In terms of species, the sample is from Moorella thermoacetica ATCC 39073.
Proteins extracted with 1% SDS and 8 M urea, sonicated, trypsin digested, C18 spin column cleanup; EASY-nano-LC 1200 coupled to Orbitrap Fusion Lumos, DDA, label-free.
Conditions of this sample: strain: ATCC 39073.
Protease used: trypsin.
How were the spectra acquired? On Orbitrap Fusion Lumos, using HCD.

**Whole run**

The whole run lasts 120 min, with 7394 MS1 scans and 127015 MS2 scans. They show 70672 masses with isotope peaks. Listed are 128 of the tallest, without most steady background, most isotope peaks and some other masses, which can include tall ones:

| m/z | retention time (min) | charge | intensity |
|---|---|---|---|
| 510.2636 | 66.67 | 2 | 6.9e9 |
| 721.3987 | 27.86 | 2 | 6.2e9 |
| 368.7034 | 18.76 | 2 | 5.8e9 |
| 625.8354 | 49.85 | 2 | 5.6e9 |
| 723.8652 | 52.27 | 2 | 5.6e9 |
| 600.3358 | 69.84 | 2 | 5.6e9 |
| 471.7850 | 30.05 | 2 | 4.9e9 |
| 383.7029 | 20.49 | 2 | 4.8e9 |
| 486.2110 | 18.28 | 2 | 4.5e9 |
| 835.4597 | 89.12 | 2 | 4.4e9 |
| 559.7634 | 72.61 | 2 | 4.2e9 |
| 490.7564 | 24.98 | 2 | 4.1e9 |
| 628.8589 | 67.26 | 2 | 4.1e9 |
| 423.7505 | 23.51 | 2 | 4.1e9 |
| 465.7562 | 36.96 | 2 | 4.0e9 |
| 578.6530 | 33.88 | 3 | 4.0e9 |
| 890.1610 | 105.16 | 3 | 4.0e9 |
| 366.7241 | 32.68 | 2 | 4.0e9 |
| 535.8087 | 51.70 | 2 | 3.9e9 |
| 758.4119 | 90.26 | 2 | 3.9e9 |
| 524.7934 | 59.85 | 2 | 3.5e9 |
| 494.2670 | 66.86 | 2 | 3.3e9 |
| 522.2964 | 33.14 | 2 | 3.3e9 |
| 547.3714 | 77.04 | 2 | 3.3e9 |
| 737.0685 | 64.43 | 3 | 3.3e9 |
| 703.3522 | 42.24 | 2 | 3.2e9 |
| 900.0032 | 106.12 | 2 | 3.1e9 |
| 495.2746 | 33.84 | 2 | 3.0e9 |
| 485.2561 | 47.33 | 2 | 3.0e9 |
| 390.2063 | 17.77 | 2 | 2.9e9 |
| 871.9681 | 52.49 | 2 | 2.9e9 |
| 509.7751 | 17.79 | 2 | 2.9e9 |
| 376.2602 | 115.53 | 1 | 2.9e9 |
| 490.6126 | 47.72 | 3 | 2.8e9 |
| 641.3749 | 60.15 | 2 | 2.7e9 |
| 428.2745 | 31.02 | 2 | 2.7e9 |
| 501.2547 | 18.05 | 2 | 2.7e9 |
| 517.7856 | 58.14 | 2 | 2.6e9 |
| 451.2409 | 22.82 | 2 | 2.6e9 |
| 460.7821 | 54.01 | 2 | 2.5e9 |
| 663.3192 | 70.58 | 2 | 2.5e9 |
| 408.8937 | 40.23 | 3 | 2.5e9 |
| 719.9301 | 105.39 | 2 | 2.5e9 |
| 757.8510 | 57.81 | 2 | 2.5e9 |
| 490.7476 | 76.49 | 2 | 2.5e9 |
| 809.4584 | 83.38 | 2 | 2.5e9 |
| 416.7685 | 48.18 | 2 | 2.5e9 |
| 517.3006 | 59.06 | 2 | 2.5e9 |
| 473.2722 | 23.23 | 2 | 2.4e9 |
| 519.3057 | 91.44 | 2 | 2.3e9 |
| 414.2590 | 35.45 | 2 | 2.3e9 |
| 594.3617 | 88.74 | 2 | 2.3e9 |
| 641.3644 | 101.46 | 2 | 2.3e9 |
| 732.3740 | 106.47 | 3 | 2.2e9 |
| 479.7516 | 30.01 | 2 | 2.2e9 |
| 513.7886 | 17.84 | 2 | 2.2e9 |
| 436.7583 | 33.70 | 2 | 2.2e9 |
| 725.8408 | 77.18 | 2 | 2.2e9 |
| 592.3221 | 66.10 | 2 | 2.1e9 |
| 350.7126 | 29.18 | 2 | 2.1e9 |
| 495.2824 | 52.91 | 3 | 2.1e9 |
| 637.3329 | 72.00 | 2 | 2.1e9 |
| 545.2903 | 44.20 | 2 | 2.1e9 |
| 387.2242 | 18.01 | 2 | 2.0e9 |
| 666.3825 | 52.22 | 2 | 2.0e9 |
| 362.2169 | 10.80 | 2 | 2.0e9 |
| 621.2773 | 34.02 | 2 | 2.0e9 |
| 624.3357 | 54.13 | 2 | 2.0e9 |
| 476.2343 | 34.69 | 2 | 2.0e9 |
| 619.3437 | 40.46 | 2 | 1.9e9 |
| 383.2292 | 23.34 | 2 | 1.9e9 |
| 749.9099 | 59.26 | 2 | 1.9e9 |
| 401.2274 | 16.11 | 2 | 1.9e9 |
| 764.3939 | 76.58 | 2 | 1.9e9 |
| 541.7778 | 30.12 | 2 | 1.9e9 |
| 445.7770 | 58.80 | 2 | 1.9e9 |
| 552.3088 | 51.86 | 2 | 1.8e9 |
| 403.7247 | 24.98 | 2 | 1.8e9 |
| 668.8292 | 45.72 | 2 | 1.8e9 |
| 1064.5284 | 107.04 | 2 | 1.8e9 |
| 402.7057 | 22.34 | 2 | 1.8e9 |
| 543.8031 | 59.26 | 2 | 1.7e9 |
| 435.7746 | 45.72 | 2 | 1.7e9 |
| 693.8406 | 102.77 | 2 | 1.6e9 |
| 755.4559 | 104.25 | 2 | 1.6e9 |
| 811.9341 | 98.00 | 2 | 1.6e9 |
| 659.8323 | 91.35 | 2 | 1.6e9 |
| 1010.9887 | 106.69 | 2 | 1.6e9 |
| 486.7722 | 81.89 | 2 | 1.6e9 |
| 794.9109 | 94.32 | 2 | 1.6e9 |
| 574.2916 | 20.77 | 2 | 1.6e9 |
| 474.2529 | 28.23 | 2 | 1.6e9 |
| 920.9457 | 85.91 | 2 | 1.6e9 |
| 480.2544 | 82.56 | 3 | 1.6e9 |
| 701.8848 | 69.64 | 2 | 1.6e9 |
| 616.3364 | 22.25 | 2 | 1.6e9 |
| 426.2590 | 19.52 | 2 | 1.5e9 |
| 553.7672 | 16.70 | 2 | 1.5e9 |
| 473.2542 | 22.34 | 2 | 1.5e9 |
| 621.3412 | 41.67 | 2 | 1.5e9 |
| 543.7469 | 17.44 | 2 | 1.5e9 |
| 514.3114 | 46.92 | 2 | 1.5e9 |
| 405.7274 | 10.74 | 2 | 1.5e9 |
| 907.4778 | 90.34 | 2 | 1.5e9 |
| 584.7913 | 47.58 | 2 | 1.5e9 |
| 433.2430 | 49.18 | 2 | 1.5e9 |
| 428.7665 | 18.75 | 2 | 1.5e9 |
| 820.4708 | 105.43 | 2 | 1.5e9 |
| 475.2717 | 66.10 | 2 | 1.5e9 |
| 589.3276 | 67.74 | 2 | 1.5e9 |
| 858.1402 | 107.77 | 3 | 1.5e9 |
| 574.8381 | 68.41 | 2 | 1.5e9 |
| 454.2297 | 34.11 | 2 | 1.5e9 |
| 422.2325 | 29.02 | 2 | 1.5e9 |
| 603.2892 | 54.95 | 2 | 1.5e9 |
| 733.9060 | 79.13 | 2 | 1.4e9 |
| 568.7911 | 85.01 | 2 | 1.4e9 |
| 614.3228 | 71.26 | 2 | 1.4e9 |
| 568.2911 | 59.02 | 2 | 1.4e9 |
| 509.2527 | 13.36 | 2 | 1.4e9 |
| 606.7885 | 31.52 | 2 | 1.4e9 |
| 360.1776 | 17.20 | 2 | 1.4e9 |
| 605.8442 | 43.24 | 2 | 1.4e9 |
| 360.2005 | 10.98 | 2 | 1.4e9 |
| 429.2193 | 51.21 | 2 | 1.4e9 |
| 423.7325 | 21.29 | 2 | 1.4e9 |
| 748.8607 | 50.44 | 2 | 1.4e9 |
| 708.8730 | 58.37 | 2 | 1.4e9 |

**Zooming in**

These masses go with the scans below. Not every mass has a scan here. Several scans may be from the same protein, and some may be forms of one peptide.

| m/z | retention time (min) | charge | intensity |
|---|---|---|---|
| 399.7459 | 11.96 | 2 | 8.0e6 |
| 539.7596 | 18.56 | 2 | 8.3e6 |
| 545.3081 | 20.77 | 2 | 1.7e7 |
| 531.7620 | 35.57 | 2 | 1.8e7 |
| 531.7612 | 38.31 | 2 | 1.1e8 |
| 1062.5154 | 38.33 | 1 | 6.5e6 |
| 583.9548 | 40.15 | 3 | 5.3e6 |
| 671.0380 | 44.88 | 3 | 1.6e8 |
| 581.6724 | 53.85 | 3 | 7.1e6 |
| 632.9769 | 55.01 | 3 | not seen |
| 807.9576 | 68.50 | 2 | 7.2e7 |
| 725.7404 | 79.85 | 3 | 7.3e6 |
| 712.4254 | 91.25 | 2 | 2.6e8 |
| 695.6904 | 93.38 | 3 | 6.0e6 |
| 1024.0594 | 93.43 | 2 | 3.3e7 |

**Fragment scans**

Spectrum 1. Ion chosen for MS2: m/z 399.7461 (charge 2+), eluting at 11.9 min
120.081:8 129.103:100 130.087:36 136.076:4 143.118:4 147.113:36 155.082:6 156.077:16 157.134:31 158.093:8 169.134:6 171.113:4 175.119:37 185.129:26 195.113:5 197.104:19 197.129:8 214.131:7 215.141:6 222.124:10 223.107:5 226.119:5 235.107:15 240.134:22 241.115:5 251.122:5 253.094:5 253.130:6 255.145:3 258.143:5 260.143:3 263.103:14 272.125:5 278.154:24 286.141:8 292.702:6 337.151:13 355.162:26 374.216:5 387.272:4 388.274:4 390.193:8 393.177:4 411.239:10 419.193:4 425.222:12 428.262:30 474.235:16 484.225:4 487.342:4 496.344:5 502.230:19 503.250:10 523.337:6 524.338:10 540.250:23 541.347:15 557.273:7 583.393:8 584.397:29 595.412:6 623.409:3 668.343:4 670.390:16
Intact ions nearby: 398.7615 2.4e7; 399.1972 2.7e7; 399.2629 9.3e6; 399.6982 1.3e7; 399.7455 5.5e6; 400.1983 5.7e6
Possible identities:
1) KEIPGVR (98%)
Protein: Cysteine synthase (Moth_1706, Q2RHT1)
Peak identities:
175.12 → y1
428.26 → y4
240.13 → b2-H2O
670.39 → y6
541.35 → y5
411.24 → y4-NH3
158.09 → y1-NH3
258.14 → b2

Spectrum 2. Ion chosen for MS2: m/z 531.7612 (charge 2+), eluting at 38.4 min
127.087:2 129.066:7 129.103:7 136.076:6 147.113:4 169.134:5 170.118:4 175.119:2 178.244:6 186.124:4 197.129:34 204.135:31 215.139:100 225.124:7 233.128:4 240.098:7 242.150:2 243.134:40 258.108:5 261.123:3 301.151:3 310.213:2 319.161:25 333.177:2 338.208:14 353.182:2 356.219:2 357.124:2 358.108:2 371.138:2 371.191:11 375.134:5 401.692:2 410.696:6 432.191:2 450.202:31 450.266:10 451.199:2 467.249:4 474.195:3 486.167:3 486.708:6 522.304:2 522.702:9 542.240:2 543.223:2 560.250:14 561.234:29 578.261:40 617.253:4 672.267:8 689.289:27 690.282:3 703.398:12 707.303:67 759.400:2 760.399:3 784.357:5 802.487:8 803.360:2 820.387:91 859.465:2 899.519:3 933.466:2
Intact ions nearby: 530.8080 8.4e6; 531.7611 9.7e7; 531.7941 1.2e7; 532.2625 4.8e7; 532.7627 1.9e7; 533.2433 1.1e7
Possible identities:
1) EILEQMDGK (99%)
Protein: Cysteine synthase (Moth_1706, Q2RHT1)
Peak identities:
215.14 → a2
820.39 → y7
707.30 → y6
578.26 → y5
243.13 → b2
204.14 → y2
450.20 → y4
561.23 → y5-NH3
689.29 → y6-H2O
319.16 → y3
560.25 → y5-H2O
338.21 → b3-H2O
371.19 → internal LEQ
225.12 → b2-H2O
129.10 → y1-H2O
240.10 → internal EQ-H2O
410.70 → y7 2+
258.11 → internal EQ
375.13 → internal QMD
467.25 → b4-H2O
186.12 → y2-H2O
147.11 → y1
690.28 → y6-NH3
301.15 → y3-H2O
933.47 → y8
356.22 → b3
432.19 → y4-H2O
401.69 → y7-H2O 2+
803.36 → y7-NH3
353.18 → internal LEQ-H2O

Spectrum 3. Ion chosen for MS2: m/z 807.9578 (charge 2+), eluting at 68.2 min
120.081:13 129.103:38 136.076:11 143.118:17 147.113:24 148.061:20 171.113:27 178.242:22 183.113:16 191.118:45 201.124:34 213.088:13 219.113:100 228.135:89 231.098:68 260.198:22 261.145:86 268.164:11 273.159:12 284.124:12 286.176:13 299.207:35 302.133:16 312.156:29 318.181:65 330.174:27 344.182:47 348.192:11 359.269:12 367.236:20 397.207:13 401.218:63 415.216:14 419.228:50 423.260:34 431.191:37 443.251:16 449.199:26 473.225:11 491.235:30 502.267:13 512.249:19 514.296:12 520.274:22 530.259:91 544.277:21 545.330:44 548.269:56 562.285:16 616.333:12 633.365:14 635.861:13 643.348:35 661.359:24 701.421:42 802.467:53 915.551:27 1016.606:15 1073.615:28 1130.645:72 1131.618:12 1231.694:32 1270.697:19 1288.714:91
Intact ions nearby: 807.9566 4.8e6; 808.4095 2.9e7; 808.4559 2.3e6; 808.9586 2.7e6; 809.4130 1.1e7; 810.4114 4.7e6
Possible identities:
1) VAGVGTGGTLTGVGEVLK (99%)
Protein: Cysteine synthase (Moth_1706, Q2RHT1)
Peak identities:
1288.71 → y14
228.14 → b3
1130.65 → y12
802.47 → y8
545.33 → y5
701.42 → y7
129.10 → y1-H2O
1231.69 → y13
1073.62 → y11
171.11 → b2
915.55 → y9
147.11 → y1
260.20 → y2
1270.70 → y14-H2O
143.12 → a2
1016.61 → y10
635.86 → y14-H2O 2+
359.27 → y3

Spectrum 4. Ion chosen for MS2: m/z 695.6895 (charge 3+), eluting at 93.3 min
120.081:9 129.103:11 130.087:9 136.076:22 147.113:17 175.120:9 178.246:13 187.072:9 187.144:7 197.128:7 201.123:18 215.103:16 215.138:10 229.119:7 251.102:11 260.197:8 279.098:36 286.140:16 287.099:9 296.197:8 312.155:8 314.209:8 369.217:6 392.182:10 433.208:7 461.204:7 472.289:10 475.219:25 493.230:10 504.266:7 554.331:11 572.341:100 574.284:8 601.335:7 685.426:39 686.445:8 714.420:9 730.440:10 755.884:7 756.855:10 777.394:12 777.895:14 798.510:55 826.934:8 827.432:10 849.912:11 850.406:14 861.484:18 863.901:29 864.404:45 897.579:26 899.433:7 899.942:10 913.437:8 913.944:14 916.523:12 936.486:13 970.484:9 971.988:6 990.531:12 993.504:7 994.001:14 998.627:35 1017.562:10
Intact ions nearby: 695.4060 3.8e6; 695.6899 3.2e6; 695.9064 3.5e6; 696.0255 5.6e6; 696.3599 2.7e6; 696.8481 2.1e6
Possible identities:
1) VDAFVAGVGTGGTLTGVGEVLK and a calcium ion in place of two protons (+37.947 Da), position not fixed by the fragments (40%)
Protein: Cysteine synthase (Moth_1706, Q2RHT1), if the peptide is right
Peak identities:
147.11 → y1
215.10 → b2
286.14 → b3
994.00 → y21 2+ isotope
777.90 → y17 2+ isotope
777.39 → y17 2+
129.10 → y1-H2O
827.43 → y18 2+ isotope
130.09 → y1-NH3
120.08 → imm F
826.93 → y18 2+
260.20 → y2
433.21 → b4
993.50 → y21 2+

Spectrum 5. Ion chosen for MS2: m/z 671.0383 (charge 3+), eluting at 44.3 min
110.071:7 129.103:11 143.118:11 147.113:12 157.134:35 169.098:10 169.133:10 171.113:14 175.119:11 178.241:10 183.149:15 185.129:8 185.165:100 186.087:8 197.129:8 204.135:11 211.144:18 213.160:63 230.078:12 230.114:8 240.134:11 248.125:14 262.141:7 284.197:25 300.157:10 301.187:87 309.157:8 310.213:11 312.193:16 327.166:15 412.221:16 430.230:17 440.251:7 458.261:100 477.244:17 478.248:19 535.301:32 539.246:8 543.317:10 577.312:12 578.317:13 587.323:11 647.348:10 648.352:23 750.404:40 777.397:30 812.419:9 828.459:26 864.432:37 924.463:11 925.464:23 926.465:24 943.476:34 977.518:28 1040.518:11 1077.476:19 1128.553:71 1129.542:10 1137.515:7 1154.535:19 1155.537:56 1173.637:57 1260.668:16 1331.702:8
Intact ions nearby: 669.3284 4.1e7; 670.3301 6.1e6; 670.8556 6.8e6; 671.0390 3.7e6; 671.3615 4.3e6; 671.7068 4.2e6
Possible identities:
1) IVAVEPAASPVLSGGQPGPHK (99%)
Protein: Cysteine synthase (Moth_1706, Q2RHT1)
Peak identities:
185.17 → a2
213.16 → b2
1173.64 → y12
750.40 → y16 2+
864.43 → y9
535.30 → y5
777.40 → y8
977.52 → y10
284.20 → b3
1260.67 → y13
327.17 → internal PAAS
578.32 → y12-H2O 2+
147.11 → y1
240.13 → internal PAA
587.32 → y12 2+
310.21 → internal PVL
129.10 → y1-H2O
300.16 → internal AVE
1331.70 → y14
230.11 → internal AAS
110.07 → imm H
Looks chimeric with: VLGQDGVEIEPGK [z=2] - y2 204.14, y3 301.19, y4 430.23, y5 543.32, y9 943.48, y11 1128.55

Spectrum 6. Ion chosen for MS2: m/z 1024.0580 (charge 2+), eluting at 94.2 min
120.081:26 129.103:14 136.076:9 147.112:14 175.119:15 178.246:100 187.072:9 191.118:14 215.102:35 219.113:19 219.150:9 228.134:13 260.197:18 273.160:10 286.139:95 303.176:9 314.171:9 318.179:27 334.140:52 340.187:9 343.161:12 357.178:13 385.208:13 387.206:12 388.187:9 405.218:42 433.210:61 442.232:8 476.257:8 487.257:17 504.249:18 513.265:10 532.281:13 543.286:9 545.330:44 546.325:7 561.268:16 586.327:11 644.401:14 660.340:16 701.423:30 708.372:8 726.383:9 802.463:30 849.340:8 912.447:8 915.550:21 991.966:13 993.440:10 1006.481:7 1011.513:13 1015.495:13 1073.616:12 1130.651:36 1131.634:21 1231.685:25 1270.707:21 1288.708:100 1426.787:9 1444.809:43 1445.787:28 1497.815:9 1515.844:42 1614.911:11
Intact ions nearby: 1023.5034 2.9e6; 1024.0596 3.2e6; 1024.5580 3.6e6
Relative to scan 3, the neutral mass is about 432.20 Da heavier. The peaks in common include scan 3's y5, y7, y8, y9, y11, y12, y13 and y14. Shifted by that mass: that scan's b3 to 660.34 (b7 here).
Possible identities:
1) VDAFVAGVGTGGTLTGVGEVLK (99%)
Protein: Cysteine synthase (Moth_1706, Q2RHT1)
Peak identities:
1288.71 → y14
286.14 → b3
433.21 → b4
334.14 → internal DAF
545.33 → y5
1444.81 → y16
1515.84 → y17
1130.65 → y12
215.10 → b2
701.42 → y7
802.46 → y8
318.18 → internal AFV
120.08 → imm F
1231.69 → y13
1270.71 → y14-H2O
915.55 → y9
219.11 → internal AF
260.20 → y2
660.34 → b7
147.11 → y1
129.10 → y1-H2O
644.40 → y6
191.12 → internal AF-CO
228.13 → internal VAG
532.28 → b5
385.21 → internal VGEV
1073.62 → y11
343.16 → internal GVGE
1614.91 → y18
187.07 → internal DA
1497.82 → y17-H2O
1426.79 → y16-H2O

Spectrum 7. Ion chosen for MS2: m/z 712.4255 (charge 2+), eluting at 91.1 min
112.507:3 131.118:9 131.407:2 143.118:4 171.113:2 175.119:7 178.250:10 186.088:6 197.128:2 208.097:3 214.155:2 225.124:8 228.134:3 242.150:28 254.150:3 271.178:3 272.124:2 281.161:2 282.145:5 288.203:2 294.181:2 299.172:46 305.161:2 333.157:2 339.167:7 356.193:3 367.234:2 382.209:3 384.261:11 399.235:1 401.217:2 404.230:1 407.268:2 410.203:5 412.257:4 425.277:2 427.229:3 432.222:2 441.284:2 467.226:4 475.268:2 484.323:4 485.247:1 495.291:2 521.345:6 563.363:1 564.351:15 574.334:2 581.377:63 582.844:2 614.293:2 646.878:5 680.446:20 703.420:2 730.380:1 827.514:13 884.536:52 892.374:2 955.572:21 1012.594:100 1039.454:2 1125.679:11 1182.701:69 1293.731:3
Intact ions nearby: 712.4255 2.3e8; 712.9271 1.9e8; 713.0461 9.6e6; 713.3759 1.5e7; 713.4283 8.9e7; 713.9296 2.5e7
Possible identities:
1) IQGIGAGFVPPVLR (99%)
Protein: Cysteine synthase (Moth_1706, Q2RHT1)
Peak identities:
1012.59 → y10
1182.70 → y12
581.38 → y5
884.54 → y8
299.17 → b3
242.15 → b2
955.57 → y9
680.45 → y6
564.35 → y5-NH3
827.51 → y7
384.26 → a4
1125.68 → y11
225.12 → b2-NH3
175.12 → y1
186.09 → internal QG
282.15 → b3-NH3
412.26 → b4
484.32 → y4
143.12 → internal GI-CO
271.18 → a3
1293.73 → y13-NH3
228.13 → internal GIG
356.19 → internal QGIG
288.20 → y2
214.16 → a2
333.16 → internal GAGF
703.42 → parent-H2O 2+
401.22 → internal GFVP
197.13 → internal VP
171.11 → internal GI
294.18 → internal VPP
407.27 → internal PPVL
281.16 → b3-H2O

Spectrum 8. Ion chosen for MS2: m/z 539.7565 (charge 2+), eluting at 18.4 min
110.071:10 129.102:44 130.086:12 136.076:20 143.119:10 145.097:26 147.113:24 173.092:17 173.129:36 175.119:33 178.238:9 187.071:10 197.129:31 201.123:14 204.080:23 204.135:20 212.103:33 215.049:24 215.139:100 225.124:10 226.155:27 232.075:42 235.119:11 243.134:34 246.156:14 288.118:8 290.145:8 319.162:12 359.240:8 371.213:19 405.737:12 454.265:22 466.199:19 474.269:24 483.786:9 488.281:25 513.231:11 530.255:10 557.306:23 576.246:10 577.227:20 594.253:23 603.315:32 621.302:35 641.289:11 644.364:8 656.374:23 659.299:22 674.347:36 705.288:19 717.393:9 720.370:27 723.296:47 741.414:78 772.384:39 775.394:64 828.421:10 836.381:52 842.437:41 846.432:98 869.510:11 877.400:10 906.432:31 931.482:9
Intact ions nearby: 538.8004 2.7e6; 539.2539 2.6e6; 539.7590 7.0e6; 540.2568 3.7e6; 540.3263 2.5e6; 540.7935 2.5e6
Relative to scan 2, this peptide measures about 15.99 Da heavier. The peaks in common include that scan's b2, y1, y2 and y3. Shifted by that mass: that scan's y4 to 466.20, y5 to 594.25, y6 to 723.30, y7 to 836.38.
Possible identities:
1) EILEQM[+15.9949]DGK (99%)
Protein: Cysteine synthase (Moth_1706, Q2RHT1)
Peak identities:
215.14 → a2
836.38 → y7
723.30 → y6
129.10 → y1-H2O
772.38 → y7-CH4SO
243.13 → b2
147.11 → y1
594.25 → y5
659.30 → y6-CH4SO
204.14 → y2
577.23 → y5-NH3
705.29 → y6-H2O
466.20 → y4
319.16 → y3
130.09 → y1-NH3
576.25 → y5-H2O
225.12 → b2-H2O
530.26 → y5-CH4SO
Looks chimeric with: AC[+57.0215]ATADEIAR [z=2] - y1 175.12, b2 232.08, y2 246.16, y3 359.24, y4 488.28, y5 603.32, y6 674.35, y7 775.39, y8 846.43

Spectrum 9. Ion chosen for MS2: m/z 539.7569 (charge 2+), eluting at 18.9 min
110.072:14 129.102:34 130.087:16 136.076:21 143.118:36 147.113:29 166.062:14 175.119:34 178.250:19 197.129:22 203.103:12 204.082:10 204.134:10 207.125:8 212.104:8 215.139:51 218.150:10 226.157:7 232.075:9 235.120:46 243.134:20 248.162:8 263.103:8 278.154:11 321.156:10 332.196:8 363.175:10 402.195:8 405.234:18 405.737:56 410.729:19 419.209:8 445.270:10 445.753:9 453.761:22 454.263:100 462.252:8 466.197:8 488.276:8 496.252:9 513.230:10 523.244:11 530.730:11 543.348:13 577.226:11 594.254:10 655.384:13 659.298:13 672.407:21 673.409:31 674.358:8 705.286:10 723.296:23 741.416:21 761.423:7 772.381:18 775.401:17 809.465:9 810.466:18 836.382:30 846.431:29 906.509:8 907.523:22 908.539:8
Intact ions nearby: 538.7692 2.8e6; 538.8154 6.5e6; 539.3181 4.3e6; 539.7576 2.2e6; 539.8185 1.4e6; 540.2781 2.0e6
The same precursor as scan 8 and at about the same time. The peaks in common include that scan's b2, y1, y2, y4, y5, y6 and y7.
Possible identities:
1) EILEQM[+15.9949]DGK (99%)
Protein: Cysteine synthase (Moth_1706, Q2RHT1)
Peak identities:
215.14 → a2
129.10 → y1-H2O
836.38 → y7
147.11 → y1
723.30 → y6
243.13 → b2
772.38 → y7-CH4SO
130.09 → y1-NH3
659.30 → y6-CH4SO
577.23 → y5-NH3
594.25 → y5
705.29 → y6-H2O
204.13 → y2
466.20 → y4

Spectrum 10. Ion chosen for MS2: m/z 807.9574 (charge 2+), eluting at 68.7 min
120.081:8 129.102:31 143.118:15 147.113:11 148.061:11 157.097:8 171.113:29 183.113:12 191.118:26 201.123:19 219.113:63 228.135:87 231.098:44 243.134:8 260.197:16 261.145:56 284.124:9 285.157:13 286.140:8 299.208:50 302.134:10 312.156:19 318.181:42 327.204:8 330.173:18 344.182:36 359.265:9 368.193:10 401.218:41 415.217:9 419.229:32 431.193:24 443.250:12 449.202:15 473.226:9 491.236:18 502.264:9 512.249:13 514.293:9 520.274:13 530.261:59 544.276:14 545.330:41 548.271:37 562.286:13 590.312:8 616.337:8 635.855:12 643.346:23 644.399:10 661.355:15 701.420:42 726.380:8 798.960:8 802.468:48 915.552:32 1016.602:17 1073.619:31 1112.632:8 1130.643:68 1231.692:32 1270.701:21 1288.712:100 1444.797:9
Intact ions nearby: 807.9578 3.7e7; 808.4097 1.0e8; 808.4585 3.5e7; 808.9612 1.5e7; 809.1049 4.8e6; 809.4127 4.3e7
Same precursor as scan 3 and at about the same time. Recurring here: that scan's y7, y8, y9, y10, y11, y12, y13 and y14.
Possible identities:
1) VAGVGTGGTLTGVGEVLK (99%)
Protein: Cysteine synthase (Moth_1706, Q2RHT1)
Peak identities:
1288.71 → y14
228.14 → b3
1130.64 → y12
299.21 → a4
802.47 → y8
701.42 → y7
545.33 → y5
915.55 → y9
1231.69 → y13
129.10 → y1-H2O
1073.62 → y11
171.11 → b2
1270.70 → y14-H2O
1016.60 → y10
260.20 → y2
143.12 → a2
285.16 → internal AGVG
635.86 → y14-H2O 2+
147.11 → y1
644.40 → y6
1444.80 → y16
359.27 → y3
327.20 → b4
157.10 → internal GV
798.96 → parent-H2O 2+
1112.63 → y12-H2O
286.14 → internal VGE

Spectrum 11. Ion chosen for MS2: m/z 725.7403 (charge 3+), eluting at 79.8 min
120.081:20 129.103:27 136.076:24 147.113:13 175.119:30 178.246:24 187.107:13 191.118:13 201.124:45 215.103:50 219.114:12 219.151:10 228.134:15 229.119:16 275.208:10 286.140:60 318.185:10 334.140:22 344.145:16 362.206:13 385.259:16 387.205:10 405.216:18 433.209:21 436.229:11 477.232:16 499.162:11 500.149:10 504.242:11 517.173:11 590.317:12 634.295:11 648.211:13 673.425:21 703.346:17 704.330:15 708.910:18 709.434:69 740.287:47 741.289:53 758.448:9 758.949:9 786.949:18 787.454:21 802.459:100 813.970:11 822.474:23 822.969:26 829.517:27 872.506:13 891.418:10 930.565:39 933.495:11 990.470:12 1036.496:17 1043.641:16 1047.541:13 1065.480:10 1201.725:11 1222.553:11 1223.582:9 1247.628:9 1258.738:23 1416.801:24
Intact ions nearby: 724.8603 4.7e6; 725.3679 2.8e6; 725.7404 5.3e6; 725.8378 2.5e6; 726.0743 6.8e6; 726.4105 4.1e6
Compared with scan 6, this peptide measures about 128.10 Da heavier. The peaks in common include scan 6's b2, b3, b4 and y1. Shifted by that mass: scan 6's y5 to 673.43 (y6 here), y7 to 829.52 (y8 here), y8 to 930.57 (y9 here), y9 to 1043.64 (y10 here), y11 to 1201.73 (y12 here).
Possible identities:
1) VDAFVAGVGTGGTLTGVGEVLKK (99%)
Protein: Cysteine synthase (Moth_1706, Q2RHT1)
Peak identities:
286.14 → b3
215.10 → b2
930.57 → y9
129.10 → y1-H2O
829.52 → y8
822.97 → y18 2+ isotope
1416.80 → y15
1258.74 → y13
822.47 → y18 2+
334.14 → internal DAF
787.45 → y17 2+ isotope
433.21 → b4
673.43 → y6
120.08 → imm F
786.95 → y17 2+
708.91 → y15 2+
405.22 → a4
1043.64 → y10
228.13 → internal VAG
187.11 → a2
147.11 → y1
1201.73 → y12
275.21 → y2
758.95 → y16 2+ isotope
758.45 → y16 2+
Looks chimeric with: DLDASDMLIDGASK [z=2] - b2 229.12, b3 344.15, y4 362.21, y5 477.23, y6 590.32, y10 1036.50

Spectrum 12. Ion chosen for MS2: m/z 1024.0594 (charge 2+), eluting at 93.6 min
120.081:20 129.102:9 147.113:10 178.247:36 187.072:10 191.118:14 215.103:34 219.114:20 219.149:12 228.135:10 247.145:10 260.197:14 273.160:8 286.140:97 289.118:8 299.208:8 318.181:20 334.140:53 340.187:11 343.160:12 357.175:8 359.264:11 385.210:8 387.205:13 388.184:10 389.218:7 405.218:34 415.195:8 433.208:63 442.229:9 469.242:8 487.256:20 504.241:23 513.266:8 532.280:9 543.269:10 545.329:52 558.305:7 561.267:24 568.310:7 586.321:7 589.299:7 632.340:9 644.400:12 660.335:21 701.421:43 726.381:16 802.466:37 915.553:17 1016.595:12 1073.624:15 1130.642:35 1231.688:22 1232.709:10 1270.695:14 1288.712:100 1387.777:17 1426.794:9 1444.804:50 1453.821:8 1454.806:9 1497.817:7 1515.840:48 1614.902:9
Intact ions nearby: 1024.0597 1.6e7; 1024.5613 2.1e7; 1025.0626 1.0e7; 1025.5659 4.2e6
Same precursor as scan 6. Recurring here: that scan's y9, y11, y12, y13, y14, y16, y17 and y18.
Possible identities:
1) VDAFVAGVGTGGTLTGVGEVLK (99%)
Protein: Cysteine synthase (Moth_1706, Q2RHT1)
Peak identities:
1288.71 → y14
286.14 → b3
433.21 → b4
334.14 → internal DAF
545.33 → y5
1444.80 → y16
1515.84 → y17
701.42 → y7
802.47 → y8
1130.64 → y12
215.10 → b2
1231.69 → y13
660.34 → b7
120.08 → imm F
318.18 → internal AFV
219.11 → internal AF
1387.78 → y15
915.55 → y9
1073.62 → y11
191.12 → internal AF-CO
260.20 → y2
1270.70 → y14-H2O
644.40 → y6
1016.60 → y10
219.15 → internal FV-CO
343.16 → internal GVGE
359.26 → y3
247.15 → internal FV
228.14 → internal VAG
147.11 → y1
187.07 → internal DA
632.34 → a7
1614.90 → y18
1426.79 → y16-H2O
532.28 → b5
129.10 → y1-H2O
415.20 → b4-H2O
385.21 → internal VGEV
1497.82 → y17-H2O
389.22 → internal AFVA

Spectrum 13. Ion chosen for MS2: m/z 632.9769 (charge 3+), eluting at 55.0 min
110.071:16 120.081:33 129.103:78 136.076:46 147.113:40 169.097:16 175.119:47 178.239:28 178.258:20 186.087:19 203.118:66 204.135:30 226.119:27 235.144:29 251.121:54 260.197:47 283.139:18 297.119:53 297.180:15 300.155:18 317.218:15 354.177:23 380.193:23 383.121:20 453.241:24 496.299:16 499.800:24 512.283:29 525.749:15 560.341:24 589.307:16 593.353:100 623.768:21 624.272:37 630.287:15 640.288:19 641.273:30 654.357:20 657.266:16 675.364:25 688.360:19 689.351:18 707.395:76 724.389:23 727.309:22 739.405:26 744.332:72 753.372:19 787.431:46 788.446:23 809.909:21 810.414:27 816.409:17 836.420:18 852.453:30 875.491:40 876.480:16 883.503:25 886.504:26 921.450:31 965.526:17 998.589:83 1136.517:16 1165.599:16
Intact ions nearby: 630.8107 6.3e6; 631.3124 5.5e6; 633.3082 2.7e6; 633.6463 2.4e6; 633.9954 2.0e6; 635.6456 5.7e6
Possible identities:
1) FMPQQFENPANPAIHR (90%)
Protein: Cysteine synthase (Moth_1706, Q2RHT1)
Peak identities:
593.35 → y5
707.40 → y6
744.33 → internal PQQFEN
251.12 → a2
175.12 → y1
875.49 → y8
120.08 → imm F
810.41 → y14 2+ isotope
380.19 → internal PANP
354.18 → internal PQQ
809.91 → y14 2+
283.14 → internal NPA
496.30 → y4
110.07 → imm H
630.29 → internal PQQFE
297.18 → y5 2+

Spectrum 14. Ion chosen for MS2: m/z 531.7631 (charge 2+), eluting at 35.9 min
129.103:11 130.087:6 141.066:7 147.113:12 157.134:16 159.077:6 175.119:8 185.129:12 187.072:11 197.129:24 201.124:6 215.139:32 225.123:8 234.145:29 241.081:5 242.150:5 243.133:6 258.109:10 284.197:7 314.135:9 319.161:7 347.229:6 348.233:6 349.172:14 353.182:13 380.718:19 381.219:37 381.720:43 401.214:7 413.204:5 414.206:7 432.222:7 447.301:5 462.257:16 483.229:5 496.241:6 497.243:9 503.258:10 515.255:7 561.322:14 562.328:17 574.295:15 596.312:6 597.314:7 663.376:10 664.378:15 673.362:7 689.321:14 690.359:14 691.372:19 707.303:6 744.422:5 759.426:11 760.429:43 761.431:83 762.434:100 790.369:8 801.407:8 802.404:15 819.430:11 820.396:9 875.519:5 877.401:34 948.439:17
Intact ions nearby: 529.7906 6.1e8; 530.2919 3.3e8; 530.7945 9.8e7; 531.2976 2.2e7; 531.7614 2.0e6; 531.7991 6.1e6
The same precursor as scan 2, but 2 min earlier. The peaks in common include that scan's b2, y1, y3 and y6.
Possible identities:
1) EILEQMDGK (90%)
Protein: Cysteine synthase (Moth_1706, Q2RHT1)
Peak identities:
215.14 → a2
147.11 → y1
129.10 → y1-H2O
225.12 → b2-H2O
319.16 → y3
243.13 → b2
130.09 → y1-NH3
707.30 → y6

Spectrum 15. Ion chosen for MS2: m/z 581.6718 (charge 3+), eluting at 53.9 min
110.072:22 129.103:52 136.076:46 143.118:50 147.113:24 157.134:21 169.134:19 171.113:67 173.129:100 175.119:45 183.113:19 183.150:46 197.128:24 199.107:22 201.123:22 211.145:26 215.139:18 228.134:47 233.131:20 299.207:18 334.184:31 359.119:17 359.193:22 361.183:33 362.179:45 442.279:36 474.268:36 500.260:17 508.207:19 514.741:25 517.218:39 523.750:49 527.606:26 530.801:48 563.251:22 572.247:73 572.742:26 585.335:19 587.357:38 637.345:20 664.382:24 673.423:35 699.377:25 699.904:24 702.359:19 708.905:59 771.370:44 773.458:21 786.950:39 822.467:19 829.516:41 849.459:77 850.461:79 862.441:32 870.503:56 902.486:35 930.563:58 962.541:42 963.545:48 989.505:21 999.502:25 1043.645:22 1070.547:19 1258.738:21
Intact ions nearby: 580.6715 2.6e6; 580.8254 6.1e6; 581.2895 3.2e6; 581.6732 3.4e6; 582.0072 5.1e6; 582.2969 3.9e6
Compared with scan 3, the neutral mass is about 128.09 Da heavier. The peaks in common include scan 3's b2, b3 and y1. Shifted by that mass: that scan's y5 to 673.42 (y6 here), y7 to 829.52 (y8 here), y8 to 930.56 (y9 here), y9 to 1043.65 (y10 here), y12 to 1258.74 (y13 here).
Possible identities:
1) VAGVGTGGTLTGVGEVLKK (99%)
Protein: Cysteine synthase (Moth_1706, Q2RHT1)
Peak identities:
171.11 → b2
708.91 → y15 2+
930.56 → y9
129.10 → y1-H2O
143.12 → a2
228.13 → b3
829.52 → y8
786.95 → y17 2+
673.42 → y6
147.11 → y1
699.90 → y15-H2O 2+
1043.65 → y10
1258.74 → y13
822.47 → y18 2+

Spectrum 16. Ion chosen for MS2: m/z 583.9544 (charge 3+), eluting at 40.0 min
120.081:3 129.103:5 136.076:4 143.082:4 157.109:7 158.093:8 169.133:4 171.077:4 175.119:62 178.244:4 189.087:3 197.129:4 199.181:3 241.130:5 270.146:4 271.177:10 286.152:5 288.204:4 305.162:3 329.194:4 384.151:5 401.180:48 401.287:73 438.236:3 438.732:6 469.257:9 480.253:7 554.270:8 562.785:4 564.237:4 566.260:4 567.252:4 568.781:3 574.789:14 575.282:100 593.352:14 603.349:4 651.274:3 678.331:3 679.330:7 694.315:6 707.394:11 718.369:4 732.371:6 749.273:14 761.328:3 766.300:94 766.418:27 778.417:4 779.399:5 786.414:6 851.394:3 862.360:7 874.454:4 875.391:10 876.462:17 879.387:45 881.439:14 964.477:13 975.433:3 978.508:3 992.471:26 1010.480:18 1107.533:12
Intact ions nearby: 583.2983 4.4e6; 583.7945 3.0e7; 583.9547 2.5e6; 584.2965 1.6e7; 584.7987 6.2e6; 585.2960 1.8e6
Compared with scan 13, this peptide measures about 147.07 Da lighter. The peaks in common include scan 13's y1, y5 and y6.
Possible identities:
1) MPQQFENPANPAIHR (55%)
Protein: Cysteine synthase (Moth_1706, Q2RHT1), if the peptide is right
Peak identities:
175.12 → y1
593.35 → y5
707.39 → y6
158.09 → y1-NH3
157.11 → y1-H2O
120.08 → imm F
761.33 → b6

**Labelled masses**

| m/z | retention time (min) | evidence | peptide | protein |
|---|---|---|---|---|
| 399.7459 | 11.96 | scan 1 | KEIPGVR | Cysteine synthase (Q2RHT1) |
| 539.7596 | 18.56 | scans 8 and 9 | EILEQM[+15.9949]DGK | Cysteine synthase (Q2RHT1) |
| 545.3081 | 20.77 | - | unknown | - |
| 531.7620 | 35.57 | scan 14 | EILEQMDGK | Cysteine synthase (Q2RHT1) |
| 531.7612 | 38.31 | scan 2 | EILEQMDGK | Cysteine synthase (Q2RHT1) |
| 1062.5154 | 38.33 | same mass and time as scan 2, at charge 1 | EILEQMDGK | Cysteine synthase (Q2RHT1) |
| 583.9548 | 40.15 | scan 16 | MPQQFENPANPAIHR (uncertain) | Cysteine synthase (Q2RHT1), if the peptide is right |
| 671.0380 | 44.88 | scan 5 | IVAVEPAASPVLSGGQPGPHK | Cysteine synthase (Q2RHT1) |
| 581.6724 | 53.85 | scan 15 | VAGVGTGGTLTGVGEVLKK | Cysteine synthase (Q2RHT1) |
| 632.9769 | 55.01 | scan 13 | FMPQQFENPANPAIHR | Cysteine synthase (Q2RHT1) |
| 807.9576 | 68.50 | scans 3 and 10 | VAGVGTGGTLTGVGEVLK | Cysteine synthase (Q2RHT1) |
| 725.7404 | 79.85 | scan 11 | VDAFVAGVGTGGTLTGVGEVLKK | Cysteine synthase (Q2RHT1) |
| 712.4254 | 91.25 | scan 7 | IQGIGAGFVPPVLR | Cysteine synthase (Q2RHT1) |
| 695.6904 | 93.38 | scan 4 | VDAFVAGVGTGGTLTGVGEVLK with a calcium ion in place of two protons (+37.947 Da) (unlocalised) (only a guess) | Cysteine synthase (Q2RHT1), if the peptide is right |
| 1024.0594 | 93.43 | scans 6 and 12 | VDAFVAGVGTGGTLTGVGEVLK | Cysteine synthase (Q2RHT1) |

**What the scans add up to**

- Scans 1, 2, 3, 5, 6, 7, 8, 9, 10, 11, 12, 13, 14 and 15: 9 peptides of Cysteine synthase (Moth_1706, Q2RHT1). These scans cover residues 139-154 and 160-232 of its 306 residues. Scans 4 and 16 may belong here too.